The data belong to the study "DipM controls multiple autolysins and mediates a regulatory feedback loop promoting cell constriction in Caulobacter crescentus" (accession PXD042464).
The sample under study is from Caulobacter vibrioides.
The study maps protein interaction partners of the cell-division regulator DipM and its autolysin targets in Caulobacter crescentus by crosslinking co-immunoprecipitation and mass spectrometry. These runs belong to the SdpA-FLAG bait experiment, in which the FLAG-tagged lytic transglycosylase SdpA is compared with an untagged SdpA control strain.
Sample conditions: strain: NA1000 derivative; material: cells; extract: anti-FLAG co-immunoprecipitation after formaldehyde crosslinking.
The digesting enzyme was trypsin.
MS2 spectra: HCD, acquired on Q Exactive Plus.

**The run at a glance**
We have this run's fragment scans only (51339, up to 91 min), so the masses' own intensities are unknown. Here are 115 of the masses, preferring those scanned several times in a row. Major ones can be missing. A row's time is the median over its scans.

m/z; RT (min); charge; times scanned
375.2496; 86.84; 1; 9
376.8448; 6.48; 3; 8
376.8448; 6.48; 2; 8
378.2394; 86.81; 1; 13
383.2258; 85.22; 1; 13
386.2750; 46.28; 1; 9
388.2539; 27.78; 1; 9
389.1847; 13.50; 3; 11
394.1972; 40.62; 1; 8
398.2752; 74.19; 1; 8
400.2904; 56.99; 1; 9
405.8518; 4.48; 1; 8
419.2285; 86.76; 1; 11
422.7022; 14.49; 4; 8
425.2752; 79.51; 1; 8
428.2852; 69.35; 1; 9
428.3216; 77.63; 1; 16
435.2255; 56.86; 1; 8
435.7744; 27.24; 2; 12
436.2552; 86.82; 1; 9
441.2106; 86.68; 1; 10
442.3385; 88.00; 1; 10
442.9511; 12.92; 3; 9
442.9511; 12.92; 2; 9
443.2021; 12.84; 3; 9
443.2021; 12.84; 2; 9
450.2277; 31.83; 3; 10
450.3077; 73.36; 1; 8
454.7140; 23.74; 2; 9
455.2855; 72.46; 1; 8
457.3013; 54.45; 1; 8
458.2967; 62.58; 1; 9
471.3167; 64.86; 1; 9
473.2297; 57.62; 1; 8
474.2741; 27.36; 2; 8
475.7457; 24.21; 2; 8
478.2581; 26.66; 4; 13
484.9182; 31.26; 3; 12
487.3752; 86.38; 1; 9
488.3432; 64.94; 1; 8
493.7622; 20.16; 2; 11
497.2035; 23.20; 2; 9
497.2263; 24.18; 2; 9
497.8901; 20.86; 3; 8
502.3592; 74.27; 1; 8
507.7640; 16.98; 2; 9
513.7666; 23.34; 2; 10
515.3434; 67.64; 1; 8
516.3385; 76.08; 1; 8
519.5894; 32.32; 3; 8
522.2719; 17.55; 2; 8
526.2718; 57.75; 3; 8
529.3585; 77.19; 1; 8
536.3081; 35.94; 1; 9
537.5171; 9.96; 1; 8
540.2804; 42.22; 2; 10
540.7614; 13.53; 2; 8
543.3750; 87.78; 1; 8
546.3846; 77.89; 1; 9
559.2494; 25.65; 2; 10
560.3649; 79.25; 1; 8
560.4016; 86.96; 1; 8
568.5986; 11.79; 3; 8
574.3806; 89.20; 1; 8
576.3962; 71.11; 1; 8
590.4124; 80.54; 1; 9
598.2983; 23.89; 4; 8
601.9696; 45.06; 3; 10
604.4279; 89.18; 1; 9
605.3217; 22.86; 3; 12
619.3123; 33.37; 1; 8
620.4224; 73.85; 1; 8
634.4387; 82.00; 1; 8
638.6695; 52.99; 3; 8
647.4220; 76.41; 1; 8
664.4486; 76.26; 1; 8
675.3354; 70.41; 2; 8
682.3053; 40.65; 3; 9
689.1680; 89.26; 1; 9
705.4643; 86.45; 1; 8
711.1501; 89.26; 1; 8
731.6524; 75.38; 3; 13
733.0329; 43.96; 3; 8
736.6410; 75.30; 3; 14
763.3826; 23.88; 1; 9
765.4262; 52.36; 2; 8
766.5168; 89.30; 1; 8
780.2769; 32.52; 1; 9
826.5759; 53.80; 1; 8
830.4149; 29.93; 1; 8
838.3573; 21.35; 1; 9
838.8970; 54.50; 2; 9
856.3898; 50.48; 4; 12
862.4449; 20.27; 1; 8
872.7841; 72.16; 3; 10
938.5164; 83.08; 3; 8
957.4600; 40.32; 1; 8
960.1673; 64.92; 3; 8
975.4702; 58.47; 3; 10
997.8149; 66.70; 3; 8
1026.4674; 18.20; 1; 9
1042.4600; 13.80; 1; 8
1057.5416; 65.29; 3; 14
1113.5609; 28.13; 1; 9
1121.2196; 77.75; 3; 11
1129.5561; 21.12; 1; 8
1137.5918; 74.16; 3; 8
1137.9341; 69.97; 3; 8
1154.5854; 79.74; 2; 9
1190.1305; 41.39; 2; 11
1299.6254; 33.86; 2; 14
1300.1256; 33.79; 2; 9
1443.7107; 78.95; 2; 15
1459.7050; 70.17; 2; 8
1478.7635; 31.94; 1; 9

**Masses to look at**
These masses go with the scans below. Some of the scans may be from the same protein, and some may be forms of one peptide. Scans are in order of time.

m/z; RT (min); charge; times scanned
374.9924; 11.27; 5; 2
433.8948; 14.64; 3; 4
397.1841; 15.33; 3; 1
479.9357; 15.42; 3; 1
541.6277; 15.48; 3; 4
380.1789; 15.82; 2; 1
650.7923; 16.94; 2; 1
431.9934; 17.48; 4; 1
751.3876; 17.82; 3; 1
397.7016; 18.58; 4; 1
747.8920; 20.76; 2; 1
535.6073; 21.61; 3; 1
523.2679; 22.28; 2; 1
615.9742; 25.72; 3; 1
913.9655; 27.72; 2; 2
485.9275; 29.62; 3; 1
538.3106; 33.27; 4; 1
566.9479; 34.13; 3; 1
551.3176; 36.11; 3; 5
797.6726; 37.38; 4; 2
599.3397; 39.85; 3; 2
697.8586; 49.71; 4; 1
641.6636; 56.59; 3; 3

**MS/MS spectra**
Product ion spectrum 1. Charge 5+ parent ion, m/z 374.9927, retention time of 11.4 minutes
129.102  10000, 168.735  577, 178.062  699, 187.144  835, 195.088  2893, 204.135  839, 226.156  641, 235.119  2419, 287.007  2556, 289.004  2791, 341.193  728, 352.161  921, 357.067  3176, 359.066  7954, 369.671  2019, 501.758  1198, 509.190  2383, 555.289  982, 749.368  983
Hits:
1) TKPHC[+57.0215]NIGTIGHVDHGK (confidence 90%)
From: Elongation factor Tu (tufA, Q99QM0)
Fragment matches: 129.102 -> y1-H2O | 369.671 -> b6 2+ | 501.758 -> y10-H2O 2+ | 749.368 -> y7 | 555.289 -> y5 | 204.135 -> y2 | 341.193 -> y3

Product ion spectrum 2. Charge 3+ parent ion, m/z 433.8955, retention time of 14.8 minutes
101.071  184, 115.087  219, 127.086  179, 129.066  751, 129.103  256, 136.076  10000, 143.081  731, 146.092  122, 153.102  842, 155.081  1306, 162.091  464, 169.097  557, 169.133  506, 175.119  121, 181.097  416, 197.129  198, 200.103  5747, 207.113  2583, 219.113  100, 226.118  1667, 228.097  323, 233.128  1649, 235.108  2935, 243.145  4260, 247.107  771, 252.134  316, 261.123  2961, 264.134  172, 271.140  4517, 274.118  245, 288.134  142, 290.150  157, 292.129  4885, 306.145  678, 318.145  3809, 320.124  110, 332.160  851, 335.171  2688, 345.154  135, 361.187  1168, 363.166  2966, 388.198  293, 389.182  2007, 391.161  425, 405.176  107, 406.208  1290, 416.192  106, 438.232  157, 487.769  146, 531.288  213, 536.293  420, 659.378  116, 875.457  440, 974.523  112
Hits:
1) PMPVSEKEVQR (confidence 75%)
2) something else (confidence 25%)
From: Transcription termination/antitermination protein NusG (nusG, A0A0H3CCY8), if the peptide is right
Fragment matches: 875.457 -> y7 | 536.293 -> y9 2+ | 531.288 -> y4 | 101.071 -> Imm-Q | 438.232 -> y7 2+ | 487.769 -> y8 2+ | 175.119 -> y1 | 659.378 -> y5 | 974.523 -> y8

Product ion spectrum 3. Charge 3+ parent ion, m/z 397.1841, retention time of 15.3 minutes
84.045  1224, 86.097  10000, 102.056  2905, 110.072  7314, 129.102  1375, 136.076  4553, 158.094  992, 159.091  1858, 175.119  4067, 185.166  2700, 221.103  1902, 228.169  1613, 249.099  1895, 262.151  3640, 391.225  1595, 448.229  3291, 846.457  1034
Hits:
1) QHPYSEWSR (confidence 90%)
From: Outer membrane protein assembly factor BamD (bamD, Q9A6U9)
Fragment matches: 110.072 -> Imm-H | 136.076 -> Imm-Y | 175.119 -> y1 | 262.151 -> y2 | 448.229 -> y3 | 102.056 -> Imm-E | 249.099 -> b2-NH3 | 159.091 -> Imm-W | 84.045 -> Imm-E-H2O | 158.094 -> y1-NH3

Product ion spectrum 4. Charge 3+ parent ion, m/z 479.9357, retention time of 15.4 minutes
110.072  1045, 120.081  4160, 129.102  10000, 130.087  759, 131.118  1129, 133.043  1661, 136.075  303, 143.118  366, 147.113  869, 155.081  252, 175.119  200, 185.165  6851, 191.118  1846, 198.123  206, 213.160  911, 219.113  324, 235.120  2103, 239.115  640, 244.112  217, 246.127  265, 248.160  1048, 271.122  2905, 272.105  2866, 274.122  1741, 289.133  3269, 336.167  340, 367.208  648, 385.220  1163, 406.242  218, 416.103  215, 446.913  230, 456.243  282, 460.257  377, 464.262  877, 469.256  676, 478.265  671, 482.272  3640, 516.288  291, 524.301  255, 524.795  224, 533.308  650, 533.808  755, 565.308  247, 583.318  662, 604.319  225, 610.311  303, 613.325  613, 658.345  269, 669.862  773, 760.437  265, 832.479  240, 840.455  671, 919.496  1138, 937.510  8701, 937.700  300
Hits:
1) VLC[+57.0215]KPGSITPHTK (confidence 99%)
From: Elongation factor Tu (tufA, Q99QM0)
Fragment matches: 129.102 -> y1-H2O | 937.510 -> y9 | 185.165 -> a2 | 482.272 -> y4 | 289.133 -> internal C[+57.0215]K | 235.120 -> internal PH | 274.122 -> internal LC[+57.0215] | 133.043 -> Imm-C(cam) | 385.220 -> y3 | 919.496 -> y9-H2O | 248.160 -> y2 | 110.072 -> Imm-H | 213.160 -> b2 | 464.262 -> y4-H2O | 147.113 -> y1 | 669.862 -> y12 2+ | 130.087 -> y1-NH3 | 533.808 -> y10 2+ 13C | 469.256 -> y9 2+ | 840.455 -> y8 | 583.318 -> y5 | 533.308 -> y10 2+ | 367.208 -> y3-H2O | 239.115 -> internal HT | 613.325 -> y11 2+ | 460.257 -> y9-H2O 2+ | 336.167 -> internal TPH | 456.243 -> internal PGSIT | 246.127 -> internal LC[+57.0215]-CO | 524.301 -> y10-H2O 2+ | 155.081 -> internal PG | 565.308 -> y5-H2O | 446.913 -> y12 3+ | 604.319 -> y11-H2O 2+ | 524.795 -> y10-NH3 2+

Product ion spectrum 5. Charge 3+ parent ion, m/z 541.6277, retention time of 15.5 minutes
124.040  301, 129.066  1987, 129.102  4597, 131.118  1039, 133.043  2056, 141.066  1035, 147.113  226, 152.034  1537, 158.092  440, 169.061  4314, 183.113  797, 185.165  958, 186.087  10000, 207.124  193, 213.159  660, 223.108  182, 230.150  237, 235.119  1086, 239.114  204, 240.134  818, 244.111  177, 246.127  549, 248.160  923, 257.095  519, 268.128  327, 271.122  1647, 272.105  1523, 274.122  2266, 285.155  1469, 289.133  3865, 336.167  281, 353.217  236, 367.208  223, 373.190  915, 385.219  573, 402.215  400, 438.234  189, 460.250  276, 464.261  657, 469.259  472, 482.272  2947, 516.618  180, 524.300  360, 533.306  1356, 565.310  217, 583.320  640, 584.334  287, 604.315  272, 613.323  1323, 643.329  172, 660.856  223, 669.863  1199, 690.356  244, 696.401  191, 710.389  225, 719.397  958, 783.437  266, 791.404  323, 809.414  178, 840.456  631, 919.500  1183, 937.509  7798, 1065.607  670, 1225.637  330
Against scan 4, this peptide measures about 185.08 Da heavier. The peaks in common include that scan's y3, y4, y5, y9, y9 2+, y10 2+, y11 2+ and y12 2+.
Hits:
1) GQVLC[+57.0215]KPGSITPHTK (confidence 99%)
From: Elongation factor Tu (tufA, Q99QM0)
Fragment matches: 186.087 -> b2 | 937.509 -> y9 | 129.102 -> y1-H2O | 169.061 -> b2-NH3 | 289.133 -> internal C[+57.0215]K | 482.272 -> y4 | 274.122 -> internal LC[+57.0215] | 133.043 -> Imm-C(cam) | 285.155 -> b3 | 533.306 -> y10 2+ | 613.323 -> y11 2+ | 669.863 -> y12 2+ | 919.500 -> y9-H2O | 235.119 -> internal PH | 185.165 -> internal VL-CO | 719.397 -> y13 2+ | 248.160 -> y2 | 373.190 -> internal VLC[+57.0215] | 1065.607 -> y10 | 213.159 -> internal VL | 464.261 -> y4-H2O | 583.320 -> y5 | 385.219 -> y3 | 246.127 -> internal LC[+57.0215]-CO | 469.259 -> y9 2+ | 158.092 -> a2 | 402.215 -> internal LC[+57.0215]K | 524.300 -> y10-H2O 2+ | 1225.637 -> y11 | 268.128 -> b3-NH3 | 336.167 -> internal TPH | 460.250 -> y9-H2O 2+ | 604.315 -> y11-H2O 2+ | 783.437 -> y7 | 230.150 -> y2-H2O | 147.113 -> y1 | 710.389 -> y13-H2O 2+ | 367.208 -> y3-H2O | 660.856 -> y12-H2O 2+ | 565.310 -> y5-H2O | 239.114 -> internal HT | 207.124 -> internal PH-CO | 696.401 -> y6

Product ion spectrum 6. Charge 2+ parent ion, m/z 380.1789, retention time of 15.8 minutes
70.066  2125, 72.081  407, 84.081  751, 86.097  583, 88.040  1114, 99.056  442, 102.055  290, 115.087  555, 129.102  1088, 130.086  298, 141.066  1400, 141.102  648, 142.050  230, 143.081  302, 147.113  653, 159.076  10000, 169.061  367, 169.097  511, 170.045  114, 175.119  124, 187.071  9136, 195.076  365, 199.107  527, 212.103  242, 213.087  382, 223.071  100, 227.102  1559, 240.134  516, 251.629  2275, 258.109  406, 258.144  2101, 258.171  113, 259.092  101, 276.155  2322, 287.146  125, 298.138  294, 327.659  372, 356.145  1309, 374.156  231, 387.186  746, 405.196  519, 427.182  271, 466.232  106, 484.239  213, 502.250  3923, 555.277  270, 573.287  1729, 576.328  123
Hits:
1) DAAPEEK (confidence 99%)
From: Elongation factor Tu (tufA, Q99QM0)
Fragment matches: 159.076 -> a2 | 187.071 -> b2 | 502.250 -> y4 | 276.155 -> y2 | 251.629 -> y4 2+ | 70.066 -> Imm-P | 258.144 -> y2-H2O | 573.287 -> y5 | 227.102 -> internal PE | 356.145 -> internal PEE | 88.040 -> a1 | 129.102 -> y1-H2O | 84.081 -> Imm-K-NH3 | 387.186 -> y3-H2O | 147.113 -> y1 | 141.102 -> internal AP-CO | 115.087 -> internal AA-CO | 199.107 -> internal PE-CO | 405.196 -> y3 | 240.134 -> internal AAP | 169.097 -> internal AP | 258.109 -> b3 | 169.061 -> b2-H2O | 143.081 -> internal AA | 130.086 -> y1-NH3 | 298.138 -> internal APE | 102.055 -> Imm-E | 427.182 -> internal APEE | 555.277 -> y5-H2O | 484.239 -> y4-H2O | 287.146 -> y5 2+ | 259.092 -> internal EE

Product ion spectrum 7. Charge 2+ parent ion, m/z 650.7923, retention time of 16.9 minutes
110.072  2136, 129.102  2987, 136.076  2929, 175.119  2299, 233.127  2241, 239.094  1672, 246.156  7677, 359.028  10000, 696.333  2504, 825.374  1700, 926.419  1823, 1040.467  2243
Hits:
1) YPNTEYATDAR (confidence 99%)
From: Outer membrane protein assembly factor BamD (bamD, Q9A6U9)
Fragment matches: 246.156 -> y2 | 136.076 -> Imm-Y | 696.333 -> y6 | 175.119 -> y1 | 1040.467 -> y9 | 233.127 -> a2 | 926.419 -> y8 | 825.374 -> y7

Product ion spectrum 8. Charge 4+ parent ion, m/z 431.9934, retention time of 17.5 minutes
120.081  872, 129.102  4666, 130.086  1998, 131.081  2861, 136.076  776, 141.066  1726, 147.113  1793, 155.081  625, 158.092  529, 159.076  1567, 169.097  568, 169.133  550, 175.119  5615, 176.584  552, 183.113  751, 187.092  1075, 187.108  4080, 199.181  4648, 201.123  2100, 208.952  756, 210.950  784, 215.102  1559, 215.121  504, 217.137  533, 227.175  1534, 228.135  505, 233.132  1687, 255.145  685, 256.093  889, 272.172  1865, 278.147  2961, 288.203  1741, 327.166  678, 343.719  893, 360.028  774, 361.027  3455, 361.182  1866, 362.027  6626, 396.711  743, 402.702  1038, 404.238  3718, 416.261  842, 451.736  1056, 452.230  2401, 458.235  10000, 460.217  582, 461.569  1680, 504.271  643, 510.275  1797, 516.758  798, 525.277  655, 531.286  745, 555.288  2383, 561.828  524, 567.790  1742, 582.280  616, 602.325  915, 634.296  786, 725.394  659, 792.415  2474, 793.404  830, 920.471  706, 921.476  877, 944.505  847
Hits:
1) ILSKDKEATLAPPGER (confidence 90%)
From: Outer membrane protein assembly factor BamD (bamD, Q9A6U9)
Fragment matches: 458.235 -> y4 | 175.119 -> y1 | 199.181 -> a2 | 278.147 -> y5 2+ | 555.288 -> y5 | 361.182 -> y3 | 227.175 -> b2 | 158.092 -> y1-NH3

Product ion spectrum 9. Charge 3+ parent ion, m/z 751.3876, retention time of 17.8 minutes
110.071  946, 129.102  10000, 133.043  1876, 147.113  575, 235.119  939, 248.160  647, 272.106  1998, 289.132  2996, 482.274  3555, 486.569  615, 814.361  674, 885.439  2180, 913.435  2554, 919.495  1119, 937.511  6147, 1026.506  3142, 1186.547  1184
Hits:
1) EDVERGQVLC[+57.0215]KPGSITPHTK selected as M+1 (confidence 90%)
From: Elongation factor Tu (tufA, Q99QM0)
Fragment matches: 129.102 -> y1-H2O | 937.511 -> y9 | 482.274 -> y4 | 1026.506 -> b9 | 289.132 -> internal C[+57.0215]K | 913.435 -> b8 | 885.439 -> b16 2+ | 133.043 -> Imm-C(cam) | 1186.547 -> b10 | 919.495 -> y9-H2O | 110.071 -> Imm-H | 235.119 -> internal PH | 814.361 -> b7 | 248.160 -> y2 | 147.113 -> y1

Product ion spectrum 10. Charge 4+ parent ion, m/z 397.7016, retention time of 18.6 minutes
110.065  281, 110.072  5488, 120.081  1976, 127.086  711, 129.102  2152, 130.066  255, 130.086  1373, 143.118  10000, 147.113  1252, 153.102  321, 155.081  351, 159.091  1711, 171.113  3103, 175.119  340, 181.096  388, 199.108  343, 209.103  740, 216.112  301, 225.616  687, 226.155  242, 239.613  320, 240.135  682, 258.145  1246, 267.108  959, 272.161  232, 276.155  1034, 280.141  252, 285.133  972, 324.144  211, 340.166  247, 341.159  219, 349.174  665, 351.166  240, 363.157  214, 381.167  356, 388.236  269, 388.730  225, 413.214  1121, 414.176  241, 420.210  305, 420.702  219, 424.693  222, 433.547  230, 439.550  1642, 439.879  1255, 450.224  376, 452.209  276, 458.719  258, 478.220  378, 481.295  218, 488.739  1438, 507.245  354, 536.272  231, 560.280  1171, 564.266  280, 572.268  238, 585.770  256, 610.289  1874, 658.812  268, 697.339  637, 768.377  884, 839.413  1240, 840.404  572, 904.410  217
Hits:
1) GLTPGWHAAHFHEK (confidence 99%)
From: Superoxide dismutase [Cu-Zn] (sodC, P20379)
Fragment matches: 143.118 -> a2 | 110.072 -> Imm-H | 171.113 -> b2 | 129.102 -> y1-H2O | 120.081 -> Imm-F | 610.289 -> y10 2+ | 159.091 -> Imm-W | 439.550 -> y11 3+ | 488.739 -> y8 2+ | 130.086 -> y1-NH3 | 147.113 -> y1 | 258.145 -> y2-H2O | 839.413 -> y7 | 560.280 -> y4 | 413.214 -> y3 | 276.155 -> y2 | 285.133 -> internal HF | 267.108 -> internal HE | 768.377 -> y6 | 209.103 -> internal HA | 127.086 -> internal PG-CO | 349.174 -> y5 2+ | 697.339 -> y5 | 181.096 -> internal TP-H2O | 478.220 -> internal PGWH | 381.167 -> internal GWH | 155.081 -> internal PG | 199.108 -> internal TP | 153.102 -> b2-H2O | 420.210 -> y7 2+ | 658.812 -> y11 2+ | 130.066 -> y2-NH3 2+ | 280.141 -> internal HAA | 340.166 -> y5-H2O 2+ | 414.176 -> internal FHE | 272.161 -> b3 | 341.159 -> internal PGW | 324.144 -> internal WH

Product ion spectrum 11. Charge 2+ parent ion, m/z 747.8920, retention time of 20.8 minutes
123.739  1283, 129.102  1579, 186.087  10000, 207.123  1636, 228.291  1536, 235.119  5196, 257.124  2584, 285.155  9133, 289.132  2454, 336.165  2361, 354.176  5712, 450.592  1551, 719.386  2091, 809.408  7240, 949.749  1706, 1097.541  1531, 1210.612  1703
Against scan 5, the neutral mass is about 128.09 Da lighter. Shared peaks include scan 5's b2 and b3. Moved by the same mass: that scan's y3 to 257.124 (y2 here), y4 to 354.176 (y3 here), y9 to 809.408 (y8 here), y11 to 1097.541 (y10 here).
Hits:
1) GQVLC[+57.0215]KPGSITPHT (confidence 99%)
From: Elongation factor Tu (tufA, Q99QM0)
Fragment matches: 186.087 -> b2 | 285.155 -> b3 | 809.408 -> y8 | 354.176 -> y3 | 235.119 -> internal PH | 257.124 -> y2 | 289.132 -> internal C[+57.0215]K | 336.165 -> y3-H2O | 719.386 -> y13 2+ | 1210.612 -> y11 | 207.123 -> internal PH-CO | 1097.541 -> y10

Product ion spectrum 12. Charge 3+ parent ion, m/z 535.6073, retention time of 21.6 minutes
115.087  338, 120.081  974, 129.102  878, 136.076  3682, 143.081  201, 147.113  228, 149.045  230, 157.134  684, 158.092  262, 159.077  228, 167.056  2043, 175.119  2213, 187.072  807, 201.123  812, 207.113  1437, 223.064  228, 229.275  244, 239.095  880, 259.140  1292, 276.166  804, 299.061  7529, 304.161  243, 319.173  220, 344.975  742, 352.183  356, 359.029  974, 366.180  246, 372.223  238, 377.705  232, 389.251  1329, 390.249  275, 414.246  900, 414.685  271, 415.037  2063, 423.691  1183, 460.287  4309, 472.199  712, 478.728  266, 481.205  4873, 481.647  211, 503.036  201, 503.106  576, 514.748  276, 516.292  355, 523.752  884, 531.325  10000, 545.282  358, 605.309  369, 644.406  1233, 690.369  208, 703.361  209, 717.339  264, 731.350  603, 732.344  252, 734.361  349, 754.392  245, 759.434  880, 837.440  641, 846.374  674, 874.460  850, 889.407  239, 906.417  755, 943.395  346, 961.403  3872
Hits:
1) RKEMGEDDIAAITR (confidence 99%)
From: site-specific DNA-methyltransferase (adenine-specific) (CCNA_00656, A0A0H3C6A9)
Fragment matches: 531.325 -> y5 | 481.205 -> b8 2+ | 460.287 -> y4 | 961.403 -> b8 | 175.119 -> y1 | 389.251 -> y3 | 259.140 -> y2-NH3 | 644.406 -> y6 | 423.691 -> b7 2+ | 414.246 -> b3 | 759.434 -> y7 | 874.460 -> y8 | 187.072 -> internal GE | 276.166 -> y2 | 472.199 -> b8-H2O 2+ | 846.374 -> b7 | 731.350 -> b6 | 545.282 -> b4 | 943.395 -> b8-H2O | 115.087 -> internal AA-CO | 414.685 -> b7-H2O 2+ | 158.092 -> y1-NH3 | 366.180 -> b6 2+ | 372.223 -> y3-NH3 | 159.077 -> internal GE-CO | 143.081 -> internal AA

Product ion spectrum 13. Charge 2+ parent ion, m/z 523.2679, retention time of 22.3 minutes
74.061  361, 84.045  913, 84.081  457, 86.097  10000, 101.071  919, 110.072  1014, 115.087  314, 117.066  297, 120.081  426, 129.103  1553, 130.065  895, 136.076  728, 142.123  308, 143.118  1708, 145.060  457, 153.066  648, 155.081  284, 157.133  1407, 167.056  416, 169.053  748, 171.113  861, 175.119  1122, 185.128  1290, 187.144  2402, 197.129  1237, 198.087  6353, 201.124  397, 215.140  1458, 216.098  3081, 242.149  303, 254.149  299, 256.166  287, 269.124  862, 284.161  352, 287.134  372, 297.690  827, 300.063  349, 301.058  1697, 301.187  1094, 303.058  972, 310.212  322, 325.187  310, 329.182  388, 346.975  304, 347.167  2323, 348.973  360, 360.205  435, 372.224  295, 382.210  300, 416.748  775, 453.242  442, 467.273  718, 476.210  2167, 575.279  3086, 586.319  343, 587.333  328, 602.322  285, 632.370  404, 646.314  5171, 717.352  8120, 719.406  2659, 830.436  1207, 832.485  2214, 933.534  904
Hits:
1) GSALAAVEGRD (confidence 99%)
From: Elongation factor Tu (tufA, Q99QM0)
Fragment matches: 86.097 -> Imm-L/I | 717.352 -> y7 | 198.087 -> b3-H2O | 646.314 -> y6 | 575.279 -> y5 | 216.098 -> b3 | 347.167 -> y3 | 476.210 -> y4 | 143.118 -> internal AV-CO | 157.133 -> internal AL-CO | 185.128 -> internal AL | 830.436 -> y8 | 301.187 -> a4 | 84.045 -> Imm-E-H2O | 171.113 -> internal AV | 145.060 -> b2 | 453.242 -> b6-H2O | 329.182 -> b4 | 242.149 -> internal AAV | 382.210 -> b5-H2O | 117.066 -> a2 | 256.166 -> internal ALA

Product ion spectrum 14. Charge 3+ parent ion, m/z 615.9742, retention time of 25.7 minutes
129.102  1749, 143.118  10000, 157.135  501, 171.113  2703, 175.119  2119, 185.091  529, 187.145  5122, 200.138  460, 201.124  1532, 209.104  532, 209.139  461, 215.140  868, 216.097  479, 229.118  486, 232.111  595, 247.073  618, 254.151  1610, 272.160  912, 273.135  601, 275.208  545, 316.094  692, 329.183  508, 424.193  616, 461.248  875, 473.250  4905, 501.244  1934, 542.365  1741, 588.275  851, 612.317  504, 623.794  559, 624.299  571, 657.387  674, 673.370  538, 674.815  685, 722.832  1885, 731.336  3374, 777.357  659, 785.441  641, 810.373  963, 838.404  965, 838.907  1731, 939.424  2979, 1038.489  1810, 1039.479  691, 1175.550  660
Hits:
1) GITINTAHVEYE[+57.0215]TANR (confidence 70%)
2) something else (confidence 30%)
From: Elongation factor Tu (tufA, Q99QM0), if the peptide is right
Fragment matches: 143.118 -> a2 | 187.145 -> internal IT-CO | 731.336 -> y12 2+ | 939.424 -> y7 | 171.113 -> b2 | 175.119 -> y1 | 722.832 -> y12-NH3 2+ | 1038.489 -> y8 | 838.907 -> y14 2+ 13C | 254.151 -> b3-H2O | 201.124 -> internal VE-CO | 838.404 -> y14 2+ | 810.373 -> y6 | 272.160 -> b3 | 461.248 -> y4 | 215.140 -> internal IT | 588.275 -> y9 2+ | 1175.550 -> y9 | 424.193 -> internal NTAH | 624.299 -> y10 2+ 13C | 623.794 -> y10 2+ | 209.104 -> internal AH | 329.183 -> internal TIN | 229.118 -> internal VE | 216.097 -> internal NT

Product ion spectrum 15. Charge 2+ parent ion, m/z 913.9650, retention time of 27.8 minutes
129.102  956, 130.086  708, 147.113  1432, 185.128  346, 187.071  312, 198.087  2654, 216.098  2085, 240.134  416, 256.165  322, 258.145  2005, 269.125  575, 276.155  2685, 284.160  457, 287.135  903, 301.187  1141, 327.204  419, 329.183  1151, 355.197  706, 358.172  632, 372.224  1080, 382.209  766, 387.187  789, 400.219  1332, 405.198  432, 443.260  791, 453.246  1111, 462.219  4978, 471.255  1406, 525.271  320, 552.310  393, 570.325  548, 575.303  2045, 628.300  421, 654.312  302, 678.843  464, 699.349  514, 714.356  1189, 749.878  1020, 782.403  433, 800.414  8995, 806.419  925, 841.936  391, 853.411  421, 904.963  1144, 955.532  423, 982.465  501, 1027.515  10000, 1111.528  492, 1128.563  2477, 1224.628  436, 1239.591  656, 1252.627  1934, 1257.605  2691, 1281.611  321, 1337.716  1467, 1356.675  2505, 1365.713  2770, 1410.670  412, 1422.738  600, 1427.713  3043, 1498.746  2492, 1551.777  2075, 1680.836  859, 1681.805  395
Compared with scan 13, this peptide measures about 781.39 Da heavier. Recurring here: scan 13's b3 and b4. Shifted by that mass: that scan's y3 to 1128.563 (y10 here), y4 to 1257.605 (y11 here), y5 to 1356.675 (y12 here), y6 to 1427.713 (y13 here), y7 to 1498.746 (y14 here).
Hits:
1) GSALAAVEGRDPQIGEEK (confidence 99%)
From: Elongation factor Tu (tufA, Q99QM0)
Fragment matches: 1027.515 -> b11 | 800.414 -> y7 | 462.219 -> y4 | 1427.713 -> y13 | 1365.713 -> b14 | 1257.605 -> y11 | 276.155 -> y2 | 198.087 -> b3-H2O | 1356.675 -> y12 | 1498.746 -> y14 | 1128.563 -> y10 | 216.098 -> b3 | 1551.777 -> b16 | 575.303 -> y5 | 258.145 -> y2-H2O | 1252.627 -> b13 | 1337.716 -> a14 | 147.113 -> y1 | 471.255 -> b6 | 400.219 -> b5 | 714.356 -> y13 2+ | 329.183 -> b4 | 904.963 -> parent-H2O 2+ | 301.187 -> a4 | 453.246 -> b6-H2O | 372.224 -> a5 | 749.878 -> y14 2+ | 129.102 -> y1-H2O | 806.419 -> y15 2+ | 443.260 -> a6 | 387.187 -> y3-H2O | 382.209 -> b5-H2O | 130.086 -> y1-NH3 | 1239.591 -> y11-H2O | 1422.738 -> b15 | 570.325 -> b7 | 1111.528 -> y10-NH3 | 678.843 -> y12 2+ | 1224.628 -> a13 | 782.403 -> y7-H2O | 405.198 -> y3 | 327.204 -> internal ALAA | 552.310 -> b7-H2O | 841.936 -> y16 2+ | 185.128 -> internal AL | 256.165 -> internal ALA | 187.071 -> internal EG | 654.312 -> internal PQIGEE

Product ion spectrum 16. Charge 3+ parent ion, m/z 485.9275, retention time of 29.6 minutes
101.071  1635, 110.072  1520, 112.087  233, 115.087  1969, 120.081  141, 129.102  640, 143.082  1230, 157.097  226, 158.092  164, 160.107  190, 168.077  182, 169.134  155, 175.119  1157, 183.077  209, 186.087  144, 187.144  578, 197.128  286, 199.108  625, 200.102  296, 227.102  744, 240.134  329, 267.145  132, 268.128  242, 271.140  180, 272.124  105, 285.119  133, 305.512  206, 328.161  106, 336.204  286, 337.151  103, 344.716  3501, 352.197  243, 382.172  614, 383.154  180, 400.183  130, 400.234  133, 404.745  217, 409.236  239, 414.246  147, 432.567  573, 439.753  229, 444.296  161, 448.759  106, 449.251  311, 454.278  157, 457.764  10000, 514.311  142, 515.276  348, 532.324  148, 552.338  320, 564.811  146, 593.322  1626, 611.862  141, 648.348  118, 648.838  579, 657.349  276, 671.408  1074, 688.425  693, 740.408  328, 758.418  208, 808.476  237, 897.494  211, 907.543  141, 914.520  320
Hits:
1) AAQGVDPEPFLRR (confidence 99%)
From: site-specific DNA-methyltransferase (adenine-specific) (CCNA_00656, A0A0H3C6A9)
Fragment matches: 457.764 -> y7 2+ | 344.716 -> y5 2+ | 115.087 -> a2 | 101.071 -> Imm-Q | 593.322 -> y10 2+ | 143.082 -> b2 | 175.119 -> y1 | 227.102 -> internal PE | 688.425 -> y5 | 129.102 -> internal GV-CO | 199.108 -> internal PE-CO | 648.838 -> y11-NH3 2+ | 515.276 -> y8 2+ | 740.408 -> internal PEPFLR | 914.520 -> y7 | 449.251 -> y7-NH3 2+ | 200.102 -> internal AQ | 336.204 -> y5-NH3 2+ | 657.349 -> y11 2+ | 409.236 -> y6 2+ | 112.087 -> Imm-R-NH3 | 157.097 -> internal GV | 897.494 -> y7-NH3 | 271.140 -> b3 | 158.092 -> y1-NH3 | 564.811 -> y9 2+ | 186.087 -> internal QG | 514.311 -> internal PFLR | 120.081 -> Imm-F | 400.234 -> y6-H2O 2+ | 400.183 -> internal QGVD | 648.348 -> y11-H2O 2+ | 448.759 -> y7-H2O 2+ | 328.161 -> b4 | 272.124 -> internal GVD

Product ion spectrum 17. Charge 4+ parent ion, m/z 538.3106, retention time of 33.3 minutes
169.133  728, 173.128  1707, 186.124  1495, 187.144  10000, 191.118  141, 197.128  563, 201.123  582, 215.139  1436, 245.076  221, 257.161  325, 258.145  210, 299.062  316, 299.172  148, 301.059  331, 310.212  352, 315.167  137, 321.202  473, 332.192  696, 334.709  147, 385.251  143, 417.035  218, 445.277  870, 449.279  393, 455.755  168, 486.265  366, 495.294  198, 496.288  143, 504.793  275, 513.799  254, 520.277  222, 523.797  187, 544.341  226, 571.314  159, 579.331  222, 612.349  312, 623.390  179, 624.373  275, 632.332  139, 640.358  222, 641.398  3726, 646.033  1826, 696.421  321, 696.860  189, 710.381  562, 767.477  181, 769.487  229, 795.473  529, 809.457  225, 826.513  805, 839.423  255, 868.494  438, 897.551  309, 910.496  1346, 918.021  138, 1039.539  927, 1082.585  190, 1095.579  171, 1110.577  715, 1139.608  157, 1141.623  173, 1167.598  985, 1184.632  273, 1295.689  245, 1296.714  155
Hits:
1) TITVERPLVDEAGKPVLGQK (confidence 99%)
From: site-specific DNA-methyltransferase (adenine-specific) (CCNA_00656, A0A0H3C6A9)
Fragment matches: 187.144 -> a2 | 641.398 -> y6 | 646.033 -> y18 3+ | 173.128 -> internal TV-CO | 186.124 -> internal GK | 215.139 -> b2 | 445.277 -> y4 | 826.513 -> y8 | 332.192 -> y3 | 201.123 -> internal TV | 197.128 -> b2-H2O | 321.202 -> y6 2+ | 868.494 -> y16 2+ | 449.279 -> y9 2+ | 486.265 -> internal TVER | 310.212 -> internal PLV | 257.161 -> y2-H2O | 612.349 -> y17 3+ | 897.551 -> y9 | 624.373 -> y6-NH3 | 504.793 -> y10-H2O 2+ | 513.799 -> y10 2+ | 769.487 -> y7 | 544.341 -> y5 | 579.331 -> y16 3+ | 245.076 -> internal DE | 258.145 -> y2-NH3 | 495.294 -> internal PVLGQ | 1141.623 -> y11 | 571.314 -> y11 2+ | 299.172 -> internal LGQ | 385.251 -> y7 2+ | 496.288 -> internal ERPL | 918.021 -> y17 2+ | 315.167 -> y3-NH3

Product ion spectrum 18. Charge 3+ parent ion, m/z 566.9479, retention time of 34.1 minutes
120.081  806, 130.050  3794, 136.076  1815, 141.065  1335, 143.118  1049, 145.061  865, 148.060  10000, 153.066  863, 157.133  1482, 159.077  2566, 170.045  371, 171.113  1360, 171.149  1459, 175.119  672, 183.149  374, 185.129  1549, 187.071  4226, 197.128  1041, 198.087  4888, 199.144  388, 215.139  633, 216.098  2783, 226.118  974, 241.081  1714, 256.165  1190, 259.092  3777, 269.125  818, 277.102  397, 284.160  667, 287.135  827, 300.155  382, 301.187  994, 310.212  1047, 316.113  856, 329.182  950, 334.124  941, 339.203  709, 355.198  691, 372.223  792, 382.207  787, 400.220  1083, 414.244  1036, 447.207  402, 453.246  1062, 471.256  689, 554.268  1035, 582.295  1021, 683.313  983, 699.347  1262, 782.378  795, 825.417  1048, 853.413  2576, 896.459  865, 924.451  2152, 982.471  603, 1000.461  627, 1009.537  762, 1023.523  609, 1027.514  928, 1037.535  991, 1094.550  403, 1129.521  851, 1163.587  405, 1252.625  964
Compared with scan 15, this peptide measures about 128.09 Da lighter. Recurring here: that scan's b3, b4, b5, b6, b11 and b13. Moved by the same mass: scan 15's y2 to 148.060 (y1 here), y3 to 277.102 (y2 here), y4 to 334.124 (y3 here), y5 to 447.207 (y4 here), y10 to 1000.461 (y9 here).
Hits:
1) GSALAAVEGRDPQIGEE (confidence 99%)
From: Elongation factor Tu (tufA, Q99QM0)
Fragment matches: 148.060 -> y1 | 198.087 -> b3-H2O | 187.071 -> internal EG | 130.050 -> y1-H2O | 259.092 -> y2-H2O | 216.098 -> b3 | 159.077 -> internal SA | 185.129 -> internal AL | 157.133 -> internal AL-CO | 171.113 -> internal AV | 141.065 -> internal SA-H2O | 256.165 -> internal ALA | 400.220 -> b5 | 453.246 -> b6-H2O | 143.118 -> internal AV-CO | 301.187 -> a4 | 226.118 -> internal PQ | 1252.625 -> b13 | 329.182 -> b4 | 334.124 -> y3 | 1027.514 -> b11 | 145.061 -> b2 | 316.113 -> y3-H2O | 1129.521 -> y10 | 372.223 -> a5 | 382.207 -> b5-H2O | 339.203 -> internal PQI | 471.256 -> b6 | 1000.461 -> y9 | 447.207 -> y4 | 277.102 -> y2 | 300.155 -> internal AVE

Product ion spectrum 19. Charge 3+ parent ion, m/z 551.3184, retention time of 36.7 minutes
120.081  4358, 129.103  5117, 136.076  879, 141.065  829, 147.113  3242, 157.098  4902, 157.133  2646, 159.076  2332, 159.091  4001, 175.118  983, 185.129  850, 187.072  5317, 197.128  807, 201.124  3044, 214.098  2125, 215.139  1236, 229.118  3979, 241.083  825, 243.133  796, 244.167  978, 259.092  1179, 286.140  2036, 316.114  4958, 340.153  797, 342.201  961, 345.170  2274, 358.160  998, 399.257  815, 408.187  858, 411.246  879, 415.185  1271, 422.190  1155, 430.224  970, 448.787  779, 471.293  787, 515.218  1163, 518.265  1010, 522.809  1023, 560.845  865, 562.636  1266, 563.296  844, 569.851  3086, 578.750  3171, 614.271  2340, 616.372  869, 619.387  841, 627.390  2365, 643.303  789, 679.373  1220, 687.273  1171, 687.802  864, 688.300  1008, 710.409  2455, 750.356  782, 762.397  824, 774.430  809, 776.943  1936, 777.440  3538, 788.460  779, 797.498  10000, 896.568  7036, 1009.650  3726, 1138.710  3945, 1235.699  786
Hits:
1) VGEEVEIVGIRPVQK (confidence 99%)
From: Elongation factor Tu (tufA, Q99QM0)
Fragment matches: 797.498 -> y7 | 896.568 -> y8 | 187.072 -> internal GE | 129.103 -> a2 | 316.114 -> internal GEE | 157.098 -> b2 | 229.118 -> internal EV | 1138.710 -> y10 | 1009.650 -> y9 | 777.440 -> y14 2+ 13C | 147.113 -> y1 | 569.851 -> y10 2+ | 201.124 -> internal EV-CO | 627.390 -> y5 | 159.076 -> internal GE-CO | 286.140 -> b3 | 776.943 -> y14 2+ | 415.185 -> b4 | 215.139 -> internal EI-CO | 259.092 -> internal EE | 358.160 -> internal EEV | 342.201 -> internal VEI | 560.845 -> y10-H2O 2+ | 619.387 -> y11 2+ | 241.083 -> internal EE-H2O | 399.257 -> y7 2+ | 197.128 -> internal PV | 340.153 -> internal EEV-H2O | 243.133 -> internal EI | 643.303 -> b6 | 471.293 -> y4 | 448.787 -> y8 2+

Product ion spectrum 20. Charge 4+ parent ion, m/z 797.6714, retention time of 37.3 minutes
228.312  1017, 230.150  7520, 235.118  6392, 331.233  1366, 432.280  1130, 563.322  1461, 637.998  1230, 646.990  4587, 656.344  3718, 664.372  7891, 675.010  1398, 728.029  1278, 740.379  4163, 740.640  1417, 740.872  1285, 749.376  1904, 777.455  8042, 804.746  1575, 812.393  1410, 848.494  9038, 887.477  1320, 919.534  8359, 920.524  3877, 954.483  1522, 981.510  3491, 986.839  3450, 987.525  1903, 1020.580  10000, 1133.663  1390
Hits:
1) TKPHC[+57.0215]NIGTIGHVDHGKTTLTAAITMTLAK (confidence 90%)
From: Elongation factor Tu (tufA, Q99QM0)
Fragment matches: 1020.580 -> y10 | 848.494 -> y8 | 919.534 -> y9 | 777.455 -> y7 | 664.372 -> y6 | 230.150 -> b2 | 235.118 -> internal PH | 986.839 -> y28 3+ | 563.322 -> y5 | 1133.663 -> y11 | 331.233 -> y3 | 432.280 -> y4

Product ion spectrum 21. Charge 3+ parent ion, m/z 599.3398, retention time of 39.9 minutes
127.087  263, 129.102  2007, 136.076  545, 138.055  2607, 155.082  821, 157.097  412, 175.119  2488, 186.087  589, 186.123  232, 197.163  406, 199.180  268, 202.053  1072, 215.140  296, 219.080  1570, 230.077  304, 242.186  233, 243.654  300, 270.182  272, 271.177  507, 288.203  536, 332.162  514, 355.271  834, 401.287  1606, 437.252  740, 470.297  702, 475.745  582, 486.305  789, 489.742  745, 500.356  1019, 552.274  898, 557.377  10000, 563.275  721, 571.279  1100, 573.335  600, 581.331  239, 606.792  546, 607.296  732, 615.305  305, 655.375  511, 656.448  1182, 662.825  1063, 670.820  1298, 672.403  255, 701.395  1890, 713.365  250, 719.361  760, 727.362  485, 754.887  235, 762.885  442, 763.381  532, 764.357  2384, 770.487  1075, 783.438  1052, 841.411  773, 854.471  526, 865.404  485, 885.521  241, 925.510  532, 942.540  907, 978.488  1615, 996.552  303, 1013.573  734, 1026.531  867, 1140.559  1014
Hits:
1) KLLDQGQAGDNVGVLLR (confidence 99%)
From: Elongation factor Tu (tufA, Q99QM0)
Fragment matches: 557.377 -> y5 | 175.119 -> y1 | 129.102 -> internal VG-CO | 401.287 -> y3 | 656.448 -> y6 | 770.487 -> y7 | 783.438 -> b7 | 500.356 -> y4 | 1140.559 -> b11 | 942.540 -> y9 | 1026.531 -> b10 | 355.271 -> b3 | 1013.573 -> y10 | 470.297 -> b4 | 186.087 -> internal QG | 288.203 -> y2 | 925.510 -> y9-NH3 | 854.471 -> b8 | 655.375 -> b6 | 271.177 -> y2-NH3 | 157.097 -> internal VG | 230.077 -> internal DN | 996.552 -> y10-NH3 | 270.182 -> internal GVL | 885.521 -> y8 | 581.331 -> b5-NH3 | 242.186 -> b2

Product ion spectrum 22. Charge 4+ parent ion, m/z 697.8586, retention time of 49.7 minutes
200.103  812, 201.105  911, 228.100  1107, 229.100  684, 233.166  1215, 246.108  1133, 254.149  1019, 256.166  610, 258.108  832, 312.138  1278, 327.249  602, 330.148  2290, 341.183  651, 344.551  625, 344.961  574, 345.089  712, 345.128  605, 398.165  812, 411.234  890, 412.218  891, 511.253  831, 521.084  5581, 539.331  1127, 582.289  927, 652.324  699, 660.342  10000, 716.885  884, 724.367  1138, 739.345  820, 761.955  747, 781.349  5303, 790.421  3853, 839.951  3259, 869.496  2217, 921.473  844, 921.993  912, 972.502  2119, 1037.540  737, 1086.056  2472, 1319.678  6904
Hits:
1) STSGTLAPMTYVFIPANKKPETC[+57.0215]FK (confidence 90%)
From: Phosphonates-binding protein (CCNA_00367, A0A0H3C4D8)
Fragment matches: 660.342 -> y11 2+ | 1319.678 -> y11 | 781.349 -> y6 | 790.421 -> y13 2+ | 839.951 -> y14 2+ | 1086.056 -> y18 2+ | 330.148 -> internal PMT | 312.138 -> internal PMT-H2O | 724.367 -> y18 3+ | 246.108 -> internal TSG | 539.331 -> internal PANKK | 201.105 -> internal PM-CO | 411.234 -> internal PANK | 716.885 -> y12 2+ | 921.473 -> y15 2+ | 258.108 -> b3-H2O | 511.253 -> internal TYVF | 739.345 -> internal PMTYVF | 1037.540 -> y8 | 229.100 -> internal PM

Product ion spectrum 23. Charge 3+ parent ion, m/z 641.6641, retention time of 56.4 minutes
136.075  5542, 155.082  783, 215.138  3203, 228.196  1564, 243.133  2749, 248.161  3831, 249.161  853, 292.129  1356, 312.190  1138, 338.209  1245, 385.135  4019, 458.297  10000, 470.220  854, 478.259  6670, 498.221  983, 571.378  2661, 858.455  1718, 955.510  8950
Hits:
1) ELLSSYQFPGDDIPITK (confidence 90%)
From: Elongation factor Tu (tufA, Q99QM0)
Fragment matches: 458.297 -> y4 | 955.510 -> y9 | 478.259 -> y9 2+ | 136.075 -> Imm-Y | 385.135 -> internal PGDD | 248.161 -> y2 | 215.138 -> a2 | 243.133 -> b2 | 571.378 -> y5 | 858.455 -> y8 | 292.129 -> internal YQ | 338.209 -> b3-H2O | 312.190 -> internal PIT | 498.221 -> internal PGDDI | 155.082 -> internal PG

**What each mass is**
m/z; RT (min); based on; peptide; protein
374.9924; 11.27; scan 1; TKPHC[+57.0215]NIGTIGHVDHGK; tufA
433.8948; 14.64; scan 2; PMPVSEKEVQR (uncertain); nusG, if the peptide is right
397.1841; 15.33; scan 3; QHPYSEWSR; bamD
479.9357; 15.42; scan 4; VLC[+57.0215]KPGSITPHTK; tufA
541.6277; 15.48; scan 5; GQVLC[+57.0215]KPGSITPHTK; tufA
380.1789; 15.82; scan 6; DAAPEEK; tufA
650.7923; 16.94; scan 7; YPNTEYATDAR; bamD
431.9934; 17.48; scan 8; ILSKDKEATLAPPGER; bamD
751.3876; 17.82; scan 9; EDVERGQVLC[+57.0215]KPGSITPHTK selected as M+1; tufA
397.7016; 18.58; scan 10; GLTPGWHAAHFHEK; sodC
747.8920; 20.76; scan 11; GQVLC[+57.0215]KPGSITPHT; tufA
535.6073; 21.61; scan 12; RKEMGEDDIAAITR; site-specific DNA-methyltransferase (adenine-specific) (A0A0H3C6A9)
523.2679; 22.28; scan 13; GSALAAVEGRD; tufA
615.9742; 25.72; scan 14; GITINTAHVEYE[+57.0215]TANR (uncertain); tufA, if the peptide is right
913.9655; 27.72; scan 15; GSALAAVEGRDPQIGEEK; tufA
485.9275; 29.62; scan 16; AAQGVDPEPFLRR; site-specific DNA-methyltransferase (adenine-specific) (A0A0H3C6A9)
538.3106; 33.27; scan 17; TITVERPLVDEAGKPVLGQK; site-specific DNA-methyltransferase (adenine-specific) (A0A0H3C6A9)
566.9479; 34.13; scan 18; GSALAAVEGRDPQIGEE; tufA
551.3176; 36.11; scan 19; VGEEVEIVGIRPVQK; tufA
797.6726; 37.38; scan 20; TKPHC[+57.0215]NIGTIGHVDHGKTTLTAAITMTLAK; tufA
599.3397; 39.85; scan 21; KLLDQGQAGDNVGVLLR; tufA
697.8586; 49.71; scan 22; STSGTLAPMTYVFIPANKKPETC[+57.0215]FK; Phosphonates-binding protein (A0A0H3C4D8)
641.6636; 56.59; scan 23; ELLSSYQFPGDDIPITK; tufA

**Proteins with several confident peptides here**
- Scans 1, 4, 5, 6, 9, 11, 13, 15, 18, 19, 20, 21 and 23: 13 peptides of Elongation factor Tu (tufA, Q99QM0). These scans cover residues 9-38, 51-57, 156-190, 241-255, 266-282 and 287-306 of its 396 residues. Scan 14 may belong here too.
- Scans 3, 7 and 8: 3 peptides of Outer membrane protein assembly factor BamD (bamD, Q9A6U9). These scans cover residues 70-78, 153-163 and 278-293 of its 305 residues.
- Scans 12, 16 and 17: 3 peptides of site-specific DNA-methyltransferase (adenine-specific) (CCNA_00656, A0A0H3C6A9). These scans cover residues 58-70, 429-442 and 501-520 of its 611 residues.